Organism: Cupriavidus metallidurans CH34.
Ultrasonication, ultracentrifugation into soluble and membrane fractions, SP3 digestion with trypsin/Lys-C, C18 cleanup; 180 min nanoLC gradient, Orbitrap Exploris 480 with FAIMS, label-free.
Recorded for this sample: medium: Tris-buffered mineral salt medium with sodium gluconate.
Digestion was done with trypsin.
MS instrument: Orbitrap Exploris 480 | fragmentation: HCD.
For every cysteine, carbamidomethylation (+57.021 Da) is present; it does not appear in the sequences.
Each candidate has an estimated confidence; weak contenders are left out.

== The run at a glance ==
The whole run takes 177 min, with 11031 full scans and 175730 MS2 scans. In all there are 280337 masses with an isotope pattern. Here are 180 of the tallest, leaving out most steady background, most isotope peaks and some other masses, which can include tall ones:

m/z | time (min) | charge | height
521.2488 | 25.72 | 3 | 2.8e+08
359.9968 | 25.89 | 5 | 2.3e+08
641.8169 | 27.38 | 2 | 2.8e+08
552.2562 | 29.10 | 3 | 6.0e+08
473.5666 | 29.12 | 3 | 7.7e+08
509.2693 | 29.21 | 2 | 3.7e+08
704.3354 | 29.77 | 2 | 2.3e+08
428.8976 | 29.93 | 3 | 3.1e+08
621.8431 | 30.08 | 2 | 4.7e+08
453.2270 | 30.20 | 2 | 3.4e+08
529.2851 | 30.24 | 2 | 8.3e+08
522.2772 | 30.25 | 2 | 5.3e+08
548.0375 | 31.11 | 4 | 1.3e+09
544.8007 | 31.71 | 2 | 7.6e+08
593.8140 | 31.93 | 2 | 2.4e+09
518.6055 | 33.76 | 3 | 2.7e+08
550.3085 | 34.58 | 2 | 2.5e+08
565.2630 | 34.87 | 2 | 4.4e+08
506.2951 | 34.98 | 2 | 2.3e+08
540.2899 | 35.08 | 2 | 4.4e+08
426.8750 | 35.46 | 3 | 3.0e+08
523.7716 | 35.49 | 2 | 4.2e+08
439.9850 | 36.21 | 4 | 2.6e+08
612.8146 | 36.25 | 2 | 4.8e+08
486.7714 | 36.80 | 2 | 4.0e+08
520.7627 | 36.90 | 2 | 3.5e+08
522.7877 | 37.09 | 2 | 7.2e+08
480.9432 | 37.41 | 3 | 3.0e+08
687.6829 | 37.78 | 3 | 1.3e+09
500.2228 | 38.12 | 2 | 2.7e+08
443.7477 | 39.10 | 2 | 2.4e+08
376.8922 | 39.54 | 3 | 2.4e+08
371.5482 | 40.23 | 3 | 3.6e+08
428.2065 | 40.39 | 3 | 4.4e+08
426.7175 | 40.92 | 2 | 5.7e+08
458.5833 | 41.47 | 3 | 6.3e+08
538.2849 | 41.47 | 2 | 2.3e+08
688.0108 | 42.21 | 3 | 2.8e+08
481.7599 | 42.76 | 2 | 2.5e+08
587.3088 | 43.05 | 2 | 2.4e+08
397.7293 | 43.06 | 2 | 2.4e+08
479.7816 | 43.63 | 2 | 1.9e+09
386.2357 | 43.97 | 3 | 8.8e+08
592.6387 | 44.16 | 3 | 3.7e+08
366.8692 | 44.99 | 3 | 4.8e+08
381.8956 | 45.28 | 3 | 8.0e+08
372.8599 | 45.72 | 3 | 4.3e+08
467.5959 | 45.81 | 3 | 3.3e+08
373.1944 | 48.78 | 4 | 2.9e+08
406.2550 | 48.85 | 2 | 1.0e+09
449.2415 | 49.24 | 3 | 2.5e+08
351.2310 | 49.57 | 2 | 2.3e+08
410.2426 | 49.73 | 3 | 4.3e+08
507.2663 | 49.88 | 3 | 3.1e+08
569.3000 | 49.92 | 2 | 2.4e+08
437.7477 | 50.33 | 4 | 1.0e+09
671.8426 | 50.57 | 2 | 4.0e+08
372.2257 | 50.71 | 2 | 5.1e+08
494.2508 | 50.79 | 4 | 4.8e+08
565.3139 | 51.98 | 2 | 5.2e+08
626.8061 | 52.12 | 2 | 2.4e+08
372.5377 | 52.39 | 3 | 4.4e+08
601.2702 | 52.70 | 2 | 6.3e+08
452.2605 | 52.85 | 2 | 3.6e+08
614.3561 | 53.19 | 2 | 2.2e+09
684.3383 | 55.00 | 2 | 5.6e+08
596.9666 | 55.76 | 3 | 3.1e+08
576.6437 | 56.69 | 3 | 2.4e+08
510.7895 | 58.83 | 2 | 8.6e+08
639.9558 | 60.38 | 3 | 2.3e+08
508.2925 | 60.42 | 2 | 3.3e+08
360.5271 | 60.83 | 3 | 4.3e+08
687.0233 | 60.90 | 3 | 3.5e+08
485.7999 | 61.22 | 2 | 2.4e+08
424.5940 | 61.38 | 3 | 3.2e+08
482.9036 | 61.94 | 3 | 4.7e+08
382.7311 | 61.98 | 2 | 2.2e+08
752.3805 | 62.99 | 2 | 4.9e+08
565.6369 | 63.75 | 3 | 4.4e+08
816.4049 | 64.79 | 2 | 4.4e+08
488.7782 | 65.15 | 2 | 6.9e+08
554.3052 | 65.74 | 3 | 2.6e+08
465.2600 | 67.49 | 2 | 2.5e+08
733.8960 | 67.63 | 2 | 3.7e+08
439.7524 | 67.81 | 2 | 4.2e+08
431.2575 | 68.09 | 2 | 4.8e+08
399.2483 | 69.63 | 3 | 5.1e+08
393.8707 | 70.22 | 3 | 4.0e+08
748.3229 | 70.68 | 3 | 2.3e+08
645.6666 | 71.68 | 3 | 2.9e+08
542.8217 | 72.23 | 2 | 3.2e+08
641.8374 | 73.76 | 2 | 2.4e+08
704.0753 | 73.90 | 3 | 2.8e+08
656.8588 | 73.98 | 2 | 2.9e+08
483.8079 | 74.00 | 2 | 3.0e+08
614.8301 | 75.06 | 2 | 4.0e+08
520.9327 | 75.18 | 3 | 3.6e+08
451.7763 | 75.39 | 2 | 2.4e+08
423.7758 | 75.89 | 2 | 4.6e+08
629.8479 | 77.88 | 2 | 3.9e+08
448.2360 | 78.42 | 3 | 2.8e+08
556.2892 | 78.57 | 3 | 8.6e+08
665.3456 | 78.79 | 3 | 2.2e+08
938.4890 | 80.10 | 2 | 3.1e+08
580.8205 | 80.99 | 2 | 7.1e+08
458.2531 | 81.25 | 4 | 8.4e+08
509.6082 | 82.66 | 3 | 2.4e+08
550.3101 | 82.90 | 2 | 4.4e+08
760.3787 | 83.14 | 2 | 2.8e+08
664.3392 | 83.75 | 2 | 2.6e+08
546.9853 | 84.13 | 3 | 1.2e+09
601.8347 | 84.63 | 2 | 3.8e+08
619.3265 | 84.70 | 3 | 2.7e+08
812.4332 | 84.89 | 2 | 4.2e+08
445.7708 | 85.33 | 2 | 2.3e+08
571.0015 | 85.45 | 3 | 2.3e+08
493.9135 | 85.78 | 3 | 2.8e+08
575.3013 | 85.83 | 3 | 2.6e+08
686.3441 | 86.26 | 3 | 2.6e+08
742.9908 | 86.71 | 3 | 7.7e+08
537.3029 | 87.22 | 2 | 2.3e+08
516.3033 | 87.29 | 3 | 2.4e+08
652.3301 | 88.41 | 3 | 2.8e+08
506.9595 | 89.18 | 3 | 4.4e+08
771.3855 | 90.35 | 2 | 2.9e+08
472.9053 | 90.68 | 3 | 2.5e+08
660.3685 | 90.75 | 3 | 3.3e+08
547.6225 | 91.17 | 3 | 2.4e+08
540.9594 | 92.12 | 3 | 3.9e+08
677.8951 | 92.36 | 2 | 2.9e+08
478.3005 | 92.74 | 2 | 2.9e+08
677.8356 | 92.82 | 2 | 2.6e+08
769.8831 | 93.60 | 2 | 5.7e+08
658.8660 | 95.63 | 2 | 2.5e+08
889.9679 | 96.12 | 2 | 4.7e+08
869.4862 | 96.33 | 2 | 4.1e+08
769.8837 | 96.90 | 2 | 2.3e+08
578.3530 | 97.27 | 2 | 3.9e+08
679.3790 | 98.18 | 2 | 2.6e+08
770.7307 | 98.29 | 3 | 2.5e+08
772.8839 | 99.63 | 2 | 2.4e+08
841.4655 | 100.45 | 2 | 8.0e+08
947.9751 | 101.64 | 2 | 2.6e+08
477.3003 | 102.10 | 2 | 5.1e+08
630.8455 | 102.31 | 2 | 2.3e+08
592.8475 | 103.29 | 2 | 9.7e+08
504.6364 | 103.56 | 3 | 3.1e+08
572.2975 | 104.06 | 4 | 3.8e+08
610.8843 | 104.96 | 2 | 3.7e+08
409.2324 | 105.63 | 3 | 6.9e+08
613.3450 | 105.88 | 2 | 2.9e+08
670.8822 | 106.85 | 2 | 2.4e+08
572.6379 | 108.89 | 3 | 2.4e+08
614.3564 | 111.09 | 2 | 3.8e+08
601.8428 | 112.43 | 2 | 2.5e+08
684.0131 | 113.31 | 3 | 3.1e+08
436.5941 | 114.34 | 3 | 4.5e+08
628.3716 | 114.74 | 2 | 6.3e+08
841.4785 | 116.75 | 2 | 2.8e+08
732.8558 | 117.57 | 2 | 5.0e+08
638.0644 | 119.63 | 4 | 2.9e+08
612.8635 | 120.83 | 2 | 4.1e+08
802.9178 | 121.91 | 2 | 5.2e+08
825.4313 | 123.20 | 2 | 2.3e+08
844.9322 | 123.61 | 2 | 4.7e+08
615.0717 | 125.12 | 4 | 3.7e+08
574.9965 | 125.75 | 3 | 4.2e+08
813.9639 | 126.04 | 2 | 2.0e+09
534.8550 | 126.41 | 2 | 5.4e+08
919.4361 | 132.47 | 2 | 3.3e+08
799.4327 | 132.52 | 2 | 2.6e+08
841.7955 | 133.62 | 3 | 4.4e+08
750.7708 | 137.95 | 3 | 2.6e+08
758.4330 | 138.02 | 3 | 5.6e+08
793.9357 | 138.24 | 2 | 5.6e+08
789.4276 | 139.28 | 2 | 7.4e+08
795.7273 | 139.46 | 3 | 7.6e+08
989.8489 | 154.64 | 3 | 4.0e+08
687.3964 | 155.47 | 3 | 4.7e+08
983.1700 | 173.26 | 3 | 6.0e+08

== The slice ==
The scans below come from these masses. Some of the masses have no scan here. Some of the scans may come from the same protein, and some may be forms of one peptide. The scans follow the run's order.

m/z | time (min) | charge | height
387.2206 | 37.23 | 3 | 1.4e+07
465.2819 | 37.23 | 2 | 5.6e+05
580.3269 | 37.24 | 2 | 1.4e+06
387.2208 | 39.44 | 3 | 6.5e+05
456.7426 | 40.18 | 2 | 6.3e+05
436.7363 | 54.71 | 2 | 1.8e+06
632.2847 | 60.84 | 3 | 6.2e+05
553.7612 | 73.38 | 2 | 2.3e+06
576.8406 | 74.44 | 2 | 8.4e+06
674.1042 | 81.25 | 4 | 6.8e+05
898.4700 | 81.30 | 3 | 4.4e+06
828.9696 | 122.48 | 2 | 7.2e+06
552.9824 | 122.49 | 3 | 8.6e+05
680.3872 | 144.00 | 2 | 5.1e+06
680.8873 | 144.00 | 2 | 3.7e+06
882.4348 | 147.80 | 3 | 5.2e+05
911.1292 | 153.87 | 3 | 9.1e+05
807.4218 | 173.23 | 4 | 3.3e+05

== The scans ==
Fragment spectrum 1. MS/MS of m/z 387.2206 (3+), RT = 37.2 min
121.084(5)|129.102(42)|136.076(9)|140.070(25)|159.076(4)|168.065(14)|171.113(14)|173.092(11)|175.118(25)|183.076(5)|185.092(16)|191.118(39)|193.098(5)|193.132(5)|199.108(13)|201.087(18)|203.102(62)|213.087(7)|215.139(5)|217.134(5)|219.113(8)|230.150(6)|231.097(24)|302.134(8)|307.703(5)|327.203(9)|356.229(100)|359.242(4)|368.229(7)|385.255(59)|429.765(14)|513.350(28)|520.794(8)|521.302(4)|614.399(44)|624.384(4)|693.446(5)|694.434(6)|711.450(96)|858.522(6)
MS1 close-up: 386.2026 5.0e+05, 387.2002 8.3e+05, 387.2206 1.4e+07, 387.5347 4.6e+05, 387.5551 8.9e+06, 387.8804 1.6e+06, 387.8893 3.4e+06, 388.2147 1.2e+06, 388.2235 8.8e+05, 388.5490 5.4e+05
Ion assignments:
internal-PT-CO: 171.113
internal-EA-CO: 173.092
y1+: 175.118
internal-EA-H2O: 183.076
internal-AF-CO: 191.118
y3++: 193.132
internal-PT: 199.108
internal-EA: 201.087
a2+: 203.102
b2-H2O+: 213.087
internal-AF: 219.113
internal-TK: 230.150
b2+: 231.097
b3+: 302.134
y5++: 307.703
internal-PTK: 327.203
y6++: 356.229
y3-NH3+: 368.229
y3+: 385.255
y7++: 429.765
y4+: 513.350
y9-H2O++: 520.794
y5+: 614.399
y6-H2O+: 693.446
y6+: 711.450
y7+: 858.522
Suggested sequence: TEAFPTKPIR (confidence 99%)

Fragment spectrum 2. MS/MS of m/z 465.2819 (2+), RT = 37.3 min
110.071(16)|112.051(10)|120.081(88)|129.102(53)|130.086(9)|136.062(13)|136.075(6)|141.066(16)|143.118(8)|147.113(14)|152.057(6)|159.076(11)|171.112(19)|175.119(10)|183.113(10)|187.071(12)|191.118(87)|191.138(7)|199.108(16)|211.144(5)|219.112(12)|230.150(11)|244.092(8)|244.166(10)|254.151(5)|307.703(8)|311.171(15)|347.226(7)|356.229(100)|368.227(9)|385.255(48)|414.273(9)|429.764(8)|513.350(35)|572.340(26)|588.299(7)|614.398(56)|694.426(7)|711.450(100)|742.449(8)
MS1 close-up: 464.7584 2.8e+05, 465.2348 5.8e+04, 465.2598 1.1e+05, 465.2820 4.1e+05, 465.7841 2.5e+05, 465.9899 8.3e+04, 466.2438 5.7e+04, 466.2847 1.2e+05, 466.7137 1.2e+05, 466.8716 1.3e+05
Compared with scan 1, the neutral mass is about 230.09 Da lighter. The two peak together, so the shorter may have broken off the longer in the ion source. The peaks in common include that scan's y1+, y3+, y4+, y5+, y5++, y6+, y6++ and y7++.
Ion assignments:
imm. F: 120.081
internal-PT-CO: 171.112
y1+: 175.119
a2+: 191.118
internal-PT: 199.108
internal-PI: 211.144
b2+: 219.112
internal-TK: 230.150
y5++: 307.703
y6-H2O++: 347.226
y6++: 356.229
y3-NH3+: 368.227
y3+: 385.255
y7++: 429.764
y4+: 513.350
y5+: 614.398
y6-NH3+: 694.426
y6+: 711.450
Suggested sequence: AFPTKPIR (confidence 99%)

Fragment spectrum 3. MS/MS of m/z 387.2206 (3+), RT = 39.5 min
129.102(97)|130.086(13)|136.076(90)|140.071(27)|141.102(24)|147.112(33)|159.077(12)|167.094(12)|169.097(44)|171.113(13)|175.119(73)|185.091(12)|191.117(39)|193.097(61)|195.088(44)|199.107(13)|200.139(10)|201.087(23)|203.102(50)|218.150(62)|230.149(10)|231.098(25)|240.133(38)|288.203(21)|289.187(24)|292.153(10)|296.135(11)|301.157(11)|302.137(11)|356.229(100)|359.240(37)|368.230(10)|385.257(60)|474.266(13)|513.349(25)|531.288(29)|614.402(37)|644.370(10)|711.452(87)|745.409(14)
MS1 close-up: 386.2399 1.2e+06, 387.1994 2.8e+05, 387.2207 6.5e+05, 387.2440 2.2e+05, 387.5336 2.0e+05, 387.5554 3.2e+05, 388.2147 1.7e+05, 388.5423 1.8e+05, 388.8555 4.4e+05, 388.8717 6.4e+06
Same precursor as scan 1, but 2 min later. Shared peaks include scan 1's b2+, b3+, y1+, y3+, y4+, y5+, y6+ and y6++.
Ion assignments:
y1+: 175.119
a2+: 203.102
b2+: 231.098
y2+: 288.203
b3+: 302.137
y6++: 356.229
y3-NH3+: 368.230
y3+: 385.257
y4+: 513.349
y5+: 614.402
y6+: 711.452
Suggested sequence: TEAFPTKPIR (confidence 99%)

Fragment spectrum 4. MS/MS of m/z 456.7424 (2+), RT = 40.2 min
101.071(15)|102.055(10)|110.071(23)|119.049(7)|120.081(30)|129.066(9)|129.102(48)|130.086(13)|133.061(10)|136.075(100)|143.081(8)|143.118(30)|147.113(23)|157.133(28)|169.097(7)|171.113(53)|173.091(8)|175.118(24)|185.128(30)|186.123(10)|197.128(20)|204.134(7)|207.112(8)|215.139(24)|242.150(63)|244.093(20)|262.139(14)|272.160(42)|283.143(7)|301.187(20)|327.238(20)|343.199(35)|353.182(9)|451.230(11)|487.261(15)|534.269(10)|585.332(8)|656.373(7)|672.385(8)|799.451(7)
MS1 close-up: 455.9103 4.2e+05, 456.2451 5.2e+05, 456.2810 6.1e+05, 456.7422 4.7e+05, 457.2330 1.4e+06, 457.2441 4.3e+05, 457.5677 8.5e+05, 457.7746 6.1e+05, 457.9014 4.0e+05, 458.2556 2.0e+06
Ion assignments:
imm. Q: 101.071
y1-H2O+: 129.102
y1-NH3+: 130.086
y1+: 147.113
a2+: 197.128
b2-H2O+: 207.112
y2+: 262.139
y3-H2O+: 343.199
b3+: 353.182
b5-H2O+: 534.269
Suggested sequence: (-17.03)-QLQQAVDK (confidence 90%)

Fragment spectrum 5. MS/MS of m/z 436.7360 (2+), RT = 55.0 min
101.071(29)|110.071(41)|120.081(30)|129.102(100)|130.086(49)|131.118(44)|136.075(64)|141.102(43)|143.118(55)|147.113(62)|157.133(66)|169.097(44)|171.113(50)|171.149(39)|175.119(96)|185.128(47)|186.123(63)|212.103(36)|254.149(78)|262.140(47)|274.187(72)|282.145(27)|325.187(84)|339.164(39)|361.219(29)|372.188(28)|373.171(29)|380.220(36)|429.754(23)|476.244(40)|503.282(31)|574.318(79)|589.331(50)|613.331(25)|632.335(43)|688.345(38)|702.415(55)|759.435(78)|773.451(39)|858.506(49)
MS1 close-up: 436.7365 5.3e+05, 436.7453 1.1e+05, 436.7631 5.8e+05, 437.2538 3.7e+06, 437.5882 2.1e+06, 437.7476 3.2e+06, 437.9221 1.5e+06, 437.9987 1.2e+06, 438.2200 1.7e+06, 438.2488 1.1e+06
Ion assignments:
a2+: 157.133
y1+: 175.119
b2+: 185.128
y2+: 274.187
y3-NH3+: 372.188
y6+: 688.345
Suggested sequence: ALAMPDVR (confidence 50%)

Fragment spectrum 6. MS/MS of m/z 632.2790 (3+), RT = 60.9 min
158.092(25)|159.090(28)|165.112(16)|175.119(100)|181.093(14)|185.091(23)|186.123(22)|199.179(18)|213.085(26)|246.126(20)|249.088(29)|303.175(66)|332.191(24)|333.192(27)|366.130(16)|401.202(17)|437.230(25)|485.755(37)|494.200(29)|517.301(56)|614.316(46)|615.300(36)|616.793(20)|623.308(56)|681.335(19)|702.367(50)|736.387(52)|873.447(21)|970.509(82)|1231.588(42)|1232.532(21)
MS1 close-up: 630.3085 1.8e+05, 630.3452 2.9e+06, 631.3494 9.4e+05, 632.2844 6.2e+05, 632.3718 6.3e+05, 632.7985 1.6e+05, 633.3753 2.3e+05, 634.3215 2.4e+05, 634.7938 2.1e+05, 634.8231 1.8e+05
Ion assignments:
y1-NH3+: 158.092
y1+: 175.119
b2-CH4SO+: 213.085
a2+: 249.088
y7++: 437.230
y8++: 485.755
y5+: 623.308
y6+: 736.387
y7+: 873.447
y8+: 970.509
y10+: 1231.588
Suggested sequence: M(+15.99)ENCICTPHLGYVER (confidence 90%)

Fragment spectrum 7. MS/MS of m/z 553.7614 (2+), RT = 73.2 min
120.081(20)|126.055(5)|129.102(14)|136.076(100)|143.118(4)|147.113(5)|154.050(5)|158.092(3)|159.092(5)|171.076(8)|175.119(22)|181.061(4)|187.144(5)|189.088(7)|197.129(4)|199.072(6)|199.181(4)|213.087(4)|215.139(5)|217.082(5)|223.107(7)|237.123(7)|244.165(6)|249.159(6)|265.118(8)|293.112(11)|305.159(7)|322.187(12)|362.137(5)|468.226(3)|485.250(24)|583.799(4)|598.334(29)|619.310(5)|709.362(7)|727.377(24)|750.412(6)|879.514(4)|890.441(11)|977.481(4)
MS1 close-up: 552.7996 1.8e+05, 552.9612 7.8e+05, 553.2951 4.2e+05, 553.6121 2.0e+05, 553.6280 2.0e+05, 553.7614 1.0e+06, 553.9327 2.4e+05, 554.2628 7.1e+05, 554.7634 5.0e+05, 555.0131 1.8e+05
Ion assignments:
imm. F: 120.081
imm. Y: 136.076
y1-NH3+: 158.092
y1+: 175.119
a2+: 189.088
b2-H2O+: 199.072
b2+: 217.082
internal-YE-CO: 265.118
internal-YE: 293.112
y2-NH3+: 305.159
y2+: 322.187
b3-H2O+: 362.137
y3-NH3+: 468.226
y3+: 485.250
y4+: 598.334
y5-H2O+: 709.362
y5+: 727.377
y6+: 890.441
Suggested sequence: ESYELYFR (confidence 99%)

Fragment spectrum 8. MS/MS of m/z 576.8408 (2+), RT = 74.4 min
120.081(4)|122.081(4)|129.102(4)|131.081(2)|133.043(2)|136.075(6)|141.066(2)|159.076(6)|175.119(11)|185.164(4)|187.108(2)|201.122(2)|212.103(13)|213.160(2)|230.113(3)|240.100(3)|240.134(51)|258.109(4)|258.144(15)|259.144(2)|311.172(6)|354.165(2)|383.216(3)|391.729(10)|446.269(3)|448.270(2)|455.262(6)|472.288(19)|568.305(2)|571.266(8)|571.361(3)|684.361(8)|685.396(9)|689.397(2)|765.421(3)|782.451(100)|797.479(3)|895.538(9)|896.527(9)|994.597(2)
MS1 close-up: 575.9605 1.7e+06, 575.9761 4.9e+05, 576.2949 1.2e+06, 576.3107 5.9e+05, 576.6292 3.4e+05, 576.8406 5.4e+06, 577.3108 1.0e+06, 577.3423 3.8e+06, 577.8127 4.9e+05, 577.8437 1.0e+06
Ion assignments:
a2+: 131.081
b2-H2O+: 141.066
b2+: 159.076
y1+: 175.119
internal-VL-CO: 185.164
internal-SV: 187.108
internal-TV: 201.122
internal-PN: 212.103
internal-VL: 213.160
b3-H2O+: 240.134
b3+: 258.144
internal-PNV: 311.172
y7-NH3++: 383.216
y7++: 391.729
y8++: 448.270
y4-NH3+: 455.262
y4+: 472.288
y5+: 571.361
y6+: 685.396
y7-NH3+: 765.421
y7+: 782.451
y8+: 895.538
y9+: 994.597
Suggested sequence: ASVLPNVPTVR (confidence 99%)

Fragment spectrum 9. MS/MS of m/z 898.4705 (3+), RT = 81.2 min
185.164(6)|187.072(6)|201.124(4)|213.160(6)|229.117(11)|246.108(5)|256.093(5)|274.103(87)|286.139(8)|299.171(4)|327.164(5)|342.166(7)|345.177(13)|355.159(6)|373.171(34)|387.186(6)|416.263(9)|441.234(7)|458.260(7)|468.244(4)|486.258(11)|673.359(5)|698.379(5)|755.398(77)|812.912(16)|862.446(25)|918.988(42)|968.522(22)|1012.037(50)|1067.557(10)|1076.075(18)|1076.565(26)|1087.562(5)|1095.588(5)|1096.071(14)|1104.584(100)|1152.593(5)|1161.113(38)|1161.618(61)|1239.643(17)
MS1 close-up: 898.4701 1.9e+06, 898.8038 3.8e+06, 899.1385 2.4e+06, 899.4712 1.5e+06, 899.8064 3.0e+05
Ion assignments:
internal-VL-CO: 185.164
internal-GE: 187.072
internal-EV-CO: 201.124
internal-VL: 213.160
internal-EV: 229.117
a3+: 246.108
b3-H2O+: 256.093
b3+: 274.103
internal-GEV: 286.139
internal-LGQ: 299.171
a4+: 345.177
b4-H2O+: 355.159
b4+: 373.171
y4+: 416.263
a5+: 458.260
b5-H2O+: 468.244
b5+: 486.258
y7+: 673.359
y15++: 698.379
y16++: 755.398
y17++: 812.912
y18++: 862.446
y19++: 918.988
y20++: 968.522
y21++: 1012.037
y12-H2O+: 1067.557
y22++: 1076.075
y23-NH3++: 1096.071
y23++: 1104.584
y24-NH3++: 1152.593
y24++: 1161.113
y24++ M+1: 1161.618
y14+: 1239.643
Suggested sequence: SGEVLGQSVIVDNRPGAGGNIGAEAVAR (confidence 99%)

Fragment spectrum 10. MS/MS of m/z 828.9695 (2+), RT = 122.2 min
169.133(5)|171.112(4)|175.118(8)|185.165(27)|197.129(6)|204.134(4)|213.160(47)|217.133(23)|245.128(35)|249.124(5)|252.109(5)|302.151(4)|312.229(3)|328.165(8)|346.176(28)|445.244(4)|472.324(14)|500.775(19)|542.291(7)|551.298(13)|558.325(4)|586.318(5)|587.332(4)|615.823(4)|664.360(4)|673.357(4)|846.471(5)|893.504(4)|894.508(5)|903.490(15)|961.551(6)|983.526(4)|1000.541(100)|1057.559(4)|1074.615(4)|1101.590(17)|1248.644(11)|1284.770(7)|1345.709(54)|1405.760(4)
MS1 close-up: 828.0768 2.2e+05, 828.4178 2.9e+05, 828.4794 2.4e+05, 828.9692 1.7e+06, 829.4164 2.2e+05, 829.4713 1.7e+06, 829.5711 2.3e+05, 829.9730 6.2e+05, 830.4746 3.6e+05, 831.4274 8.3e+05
Ion assignments:
internal-VP-CO: 169.133
y1+: 175.118
a2+: 185.165
internal-VP: 197.129
b2+: 213.160
internal-PF-CO: 217.133
internal-PF: 245.128
internal-FT: 249.124
b3+: 312.229
internal-PFT-H2O: 328.165
internal-PFT: 346.176
internal-VPFT: 445.244
y4+: 472.324
y10++: 500.775
y11-H2O++: 542.291
y11++: 551.298
y12-H2O++: 615.823
y13-H2O++: 664.360
y13++: 673.357
y8+: 846.471
y9+: 903.490
y10+: 1000.541
y11+: 1101.590
y13+: 1345.709
Suggested sequence: LVVPFTPGGTTDILAR (confidence 99%)

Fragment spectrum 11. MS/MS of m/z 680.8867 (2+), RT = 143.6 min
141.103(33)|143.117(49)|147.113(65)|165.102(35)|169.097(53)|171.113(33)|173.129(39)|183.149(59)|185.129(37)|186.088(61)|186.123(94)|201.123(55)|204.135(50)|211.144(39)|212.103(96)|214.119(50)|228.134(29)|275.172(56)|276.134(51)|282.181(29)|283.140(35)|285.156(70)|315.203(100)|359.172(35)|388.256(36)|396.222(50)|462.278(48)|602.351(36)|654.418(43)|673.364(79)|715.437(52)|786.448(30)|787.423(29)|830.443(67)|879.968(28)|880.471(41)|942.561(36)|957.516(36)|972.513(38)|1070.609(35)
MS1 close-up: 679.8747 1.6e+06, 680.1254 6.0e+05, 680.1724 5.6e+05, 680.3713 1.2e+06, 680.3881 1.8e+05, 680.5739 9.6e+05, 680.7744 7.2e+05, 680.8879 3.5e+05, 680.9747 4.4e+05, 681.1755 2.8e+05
Ion assignments:
y1+: 147.113
y2-H2O+: 186.123
y2+: 204.135
y3+: 275.172
y4+: 388.256
y6+: 602.351
y7+: 715.437
y9+: 942.561
b9+: 972.513
Suggested sequence: AAFQNILDVLAGK with an M+1 precursor (confidence 99%)

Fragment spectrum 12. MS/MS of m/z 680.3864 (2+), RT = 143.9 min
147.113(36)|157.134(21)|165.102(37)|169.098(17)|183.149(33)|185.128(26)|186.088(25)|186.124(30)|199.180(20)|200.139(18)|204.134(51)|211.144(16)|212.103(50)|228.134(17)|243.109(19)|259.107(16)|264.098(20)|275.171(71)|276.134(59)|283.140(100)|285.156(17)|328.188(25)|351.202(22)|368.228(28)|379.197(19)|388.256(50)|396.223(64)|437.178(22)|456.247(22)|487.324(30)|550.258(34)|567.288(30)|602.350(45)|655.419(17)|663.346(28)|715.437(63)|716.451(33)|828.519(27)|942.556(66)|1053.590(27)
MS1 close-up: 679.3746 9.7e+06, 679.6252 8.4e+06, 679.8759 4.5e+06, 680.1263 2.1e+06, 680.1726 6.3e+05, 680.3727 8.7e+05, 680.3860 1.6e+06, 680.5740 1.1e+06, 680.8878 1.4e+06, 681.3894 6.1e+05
Ion assignments:
y1+: 147.113
y2-H2O+: 186.124
y2+: 204.134
y3+: 275.171
internal-LDV: 328.188
y4+: 388.256
internal-NILD: 456.247
y5+: 487.324
y6+: 602.350
y7+: 715.437
y8+: 828.519
y9+: 942.556
y10-NH3+: 1053.590
Suggested sequence: AAFQNILDVLAGK (confidence 99%)

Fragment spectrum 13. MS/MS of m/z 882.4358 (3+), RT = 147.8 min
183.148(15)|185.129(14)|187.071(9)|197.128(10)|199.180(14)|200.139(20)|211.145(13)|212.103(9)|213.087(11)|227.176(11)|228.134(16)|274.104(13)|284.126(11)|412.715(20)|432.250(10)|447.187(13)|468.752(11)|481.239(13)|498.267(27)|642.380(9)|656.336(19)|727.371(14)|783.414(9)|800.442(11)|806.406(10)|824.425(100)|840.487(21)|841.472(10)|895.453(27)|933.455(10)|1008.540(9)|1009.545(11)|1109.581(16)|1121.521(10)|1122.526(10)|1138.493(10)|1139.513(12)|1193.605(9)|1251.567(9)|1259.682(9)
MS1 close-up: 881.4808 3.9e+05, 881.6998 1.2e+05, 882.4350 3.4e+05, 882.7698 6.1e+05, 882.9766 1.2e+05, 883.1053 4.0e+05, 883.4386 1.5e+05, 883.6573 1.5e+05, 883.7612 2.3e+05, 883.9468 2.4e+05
Ion assignments:
internal-LP-CO: 183.148
internal-LA: 185.129
internal-LL-CO: 199.180
internal-LP: 211.145
internal-LL: 227.176
b3+: 274.104
y8++: 412.715
internal-PGYE: 447.187
y4-NH3+: 481.239
y4+: 498.267
y6+: 656.336
y7+: 727.371
y8-H2O+: 806.406
y8+: 824.425
y9+: 895.453
y10+: 1008.540
y10+ M+1: 1009.545
Suggested sequence: ESGLPGYEVN(+0.98)SWFGLLAPAGTPPER (confidence 80%) or ESGLPGYEVNSWFGLLAPAGTPPER with an M+1 precursor (confidence 10%)

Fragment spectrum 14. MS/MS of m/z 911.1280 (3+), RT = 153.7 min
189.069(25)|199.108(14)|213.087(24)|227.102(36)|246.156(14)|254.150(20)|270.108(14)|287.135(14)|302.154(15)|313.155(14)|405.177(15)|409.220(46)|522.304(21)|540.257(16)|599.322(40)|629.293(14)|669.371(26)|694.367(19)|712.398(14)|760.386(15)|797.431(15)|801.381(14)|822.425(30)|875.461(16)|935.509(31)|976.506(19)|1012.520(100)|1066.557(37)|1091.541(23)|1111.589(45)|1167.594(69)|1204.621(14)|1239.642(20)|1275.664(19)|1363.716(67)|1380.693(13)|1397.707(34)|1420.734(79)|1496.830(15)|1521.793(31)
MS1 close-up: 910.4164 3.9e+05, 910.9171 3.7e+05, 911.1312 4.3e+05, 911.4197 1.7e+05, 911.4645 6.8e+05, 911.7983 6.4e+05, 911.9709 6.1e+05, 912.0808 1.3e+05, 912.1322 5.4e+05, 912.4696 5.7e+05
Ion assignments:
y2+: 246.156
internal-PDG: 270.108
internal-GTQ: 287.135
internal-LMG: 302.154
y3+: 409.220
y4+: 522.304
y5+: 669.371
y6+: 797.431
b8-H2O+: 801.381
y8+: 1012.520
y9+: 1111.589
y10+: 1239.642
y12-NH3+: 1380.693
y12+: 1397.707
Suggested sequence: ATPDGYTLLMGTLGTQVTNQFIYAR (confidence 90%)

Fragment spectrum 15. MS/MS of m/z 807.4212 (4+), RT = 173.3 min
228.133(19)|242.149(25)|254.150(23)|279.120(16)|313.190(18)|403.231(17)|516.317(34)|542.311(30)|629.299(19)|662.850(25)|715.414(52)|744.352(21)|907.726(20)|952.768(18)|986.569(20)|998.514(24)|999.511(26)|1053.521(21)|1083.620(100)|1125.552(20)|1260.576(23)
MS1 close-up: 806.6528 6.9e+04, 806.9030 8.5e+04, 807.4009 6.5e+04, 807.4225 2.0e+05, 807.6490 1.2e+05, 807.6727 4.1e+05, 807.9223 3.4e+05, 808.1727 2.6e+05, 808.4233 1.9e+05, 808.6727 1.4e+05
Ion assignments:
internal-QV: 228.133
internal-QI: 242.149
internal-MF: 279.120
internal-LAQ: 313.190
y4+: 403.231
y5+: 516.317
y11++: 542.311
internal-PAMTDL: 629.299
y7+: 715.414
y10+: 986.569
y11+: 1083.620
Suggested sequence: GAAPAMTDLLAGQVNLMFDNLPSALAQIQAGK (confidence 60%)

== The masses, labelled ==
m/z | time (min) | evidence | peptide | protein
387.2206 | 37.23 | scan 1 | TEAFPTKPIR | bug
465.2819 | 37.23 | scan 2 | AFPTKPIR | bug
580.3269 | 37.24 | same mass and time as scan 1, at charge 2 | TEAFPTKPIR | bug
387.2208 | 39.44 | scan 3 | TEAFPTKPIR | bug
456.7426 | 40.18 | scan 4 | (-17.03)-QLQQAVDK | bug
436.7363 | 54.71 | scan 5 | ALAMPDVR (uncertain) | bug, if the peptide is right
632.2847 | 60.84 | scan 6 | M(+15.99)ENCICTPHLGYVER | gyaR
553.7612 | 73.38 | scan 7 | ESYELYFR | gyaR
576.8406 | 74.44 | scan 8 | ASVLPNVPTVR | bug
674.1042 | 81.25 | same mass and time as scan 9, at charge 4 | SGEVLGQSVIVDNRPGAGGNIGAEAVAR | bug
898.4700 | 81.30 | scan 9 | SGEVLGQSVIVDNRPGAGGNIGAEAVAR | bug
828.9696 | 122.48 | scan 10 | LVVPFTPGGTTDILAR | bug
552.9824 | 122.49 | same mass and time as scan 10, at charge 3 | LVVPFTPGGTTDILAR | bug
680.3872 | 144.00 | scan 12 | AAFQNILDVLAGK | gyaR
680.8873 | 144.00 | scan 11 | AAFQNILDVLAGK with an M+1 precursor | gyaR
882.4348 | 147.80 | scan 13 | ESGLPGYEVN(+0.98)SWFGLLAPAGTPPER (uncertain) | bug
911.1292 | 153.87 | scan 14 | ATPDGYTLLMGTLGTQVTNQFIYAR | bug
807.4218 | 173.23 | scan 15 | GAAPAMTDLLAGQVNLMFDNLPSALAQIQAGK (uncertain) | bug, if the peptide is right

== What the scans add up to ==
- Scans 1, 2, 3, 4, 8, 9, 10, 13 and 14: 8 peptides of Extra-cytoplasmic solute receptor protein (bug, Q1LEF5). These scans cover residues 28-53, 59-111, 234-269 and 272-279 of its 328 residues. Scans 5 and 15 may belong here too.
- Scans 6, 7, 11 and 12: 3 peptides of Glyoxylate reductase (gyaR, Q1LHC6). These scans cover residues 315-350 of its 366 residues.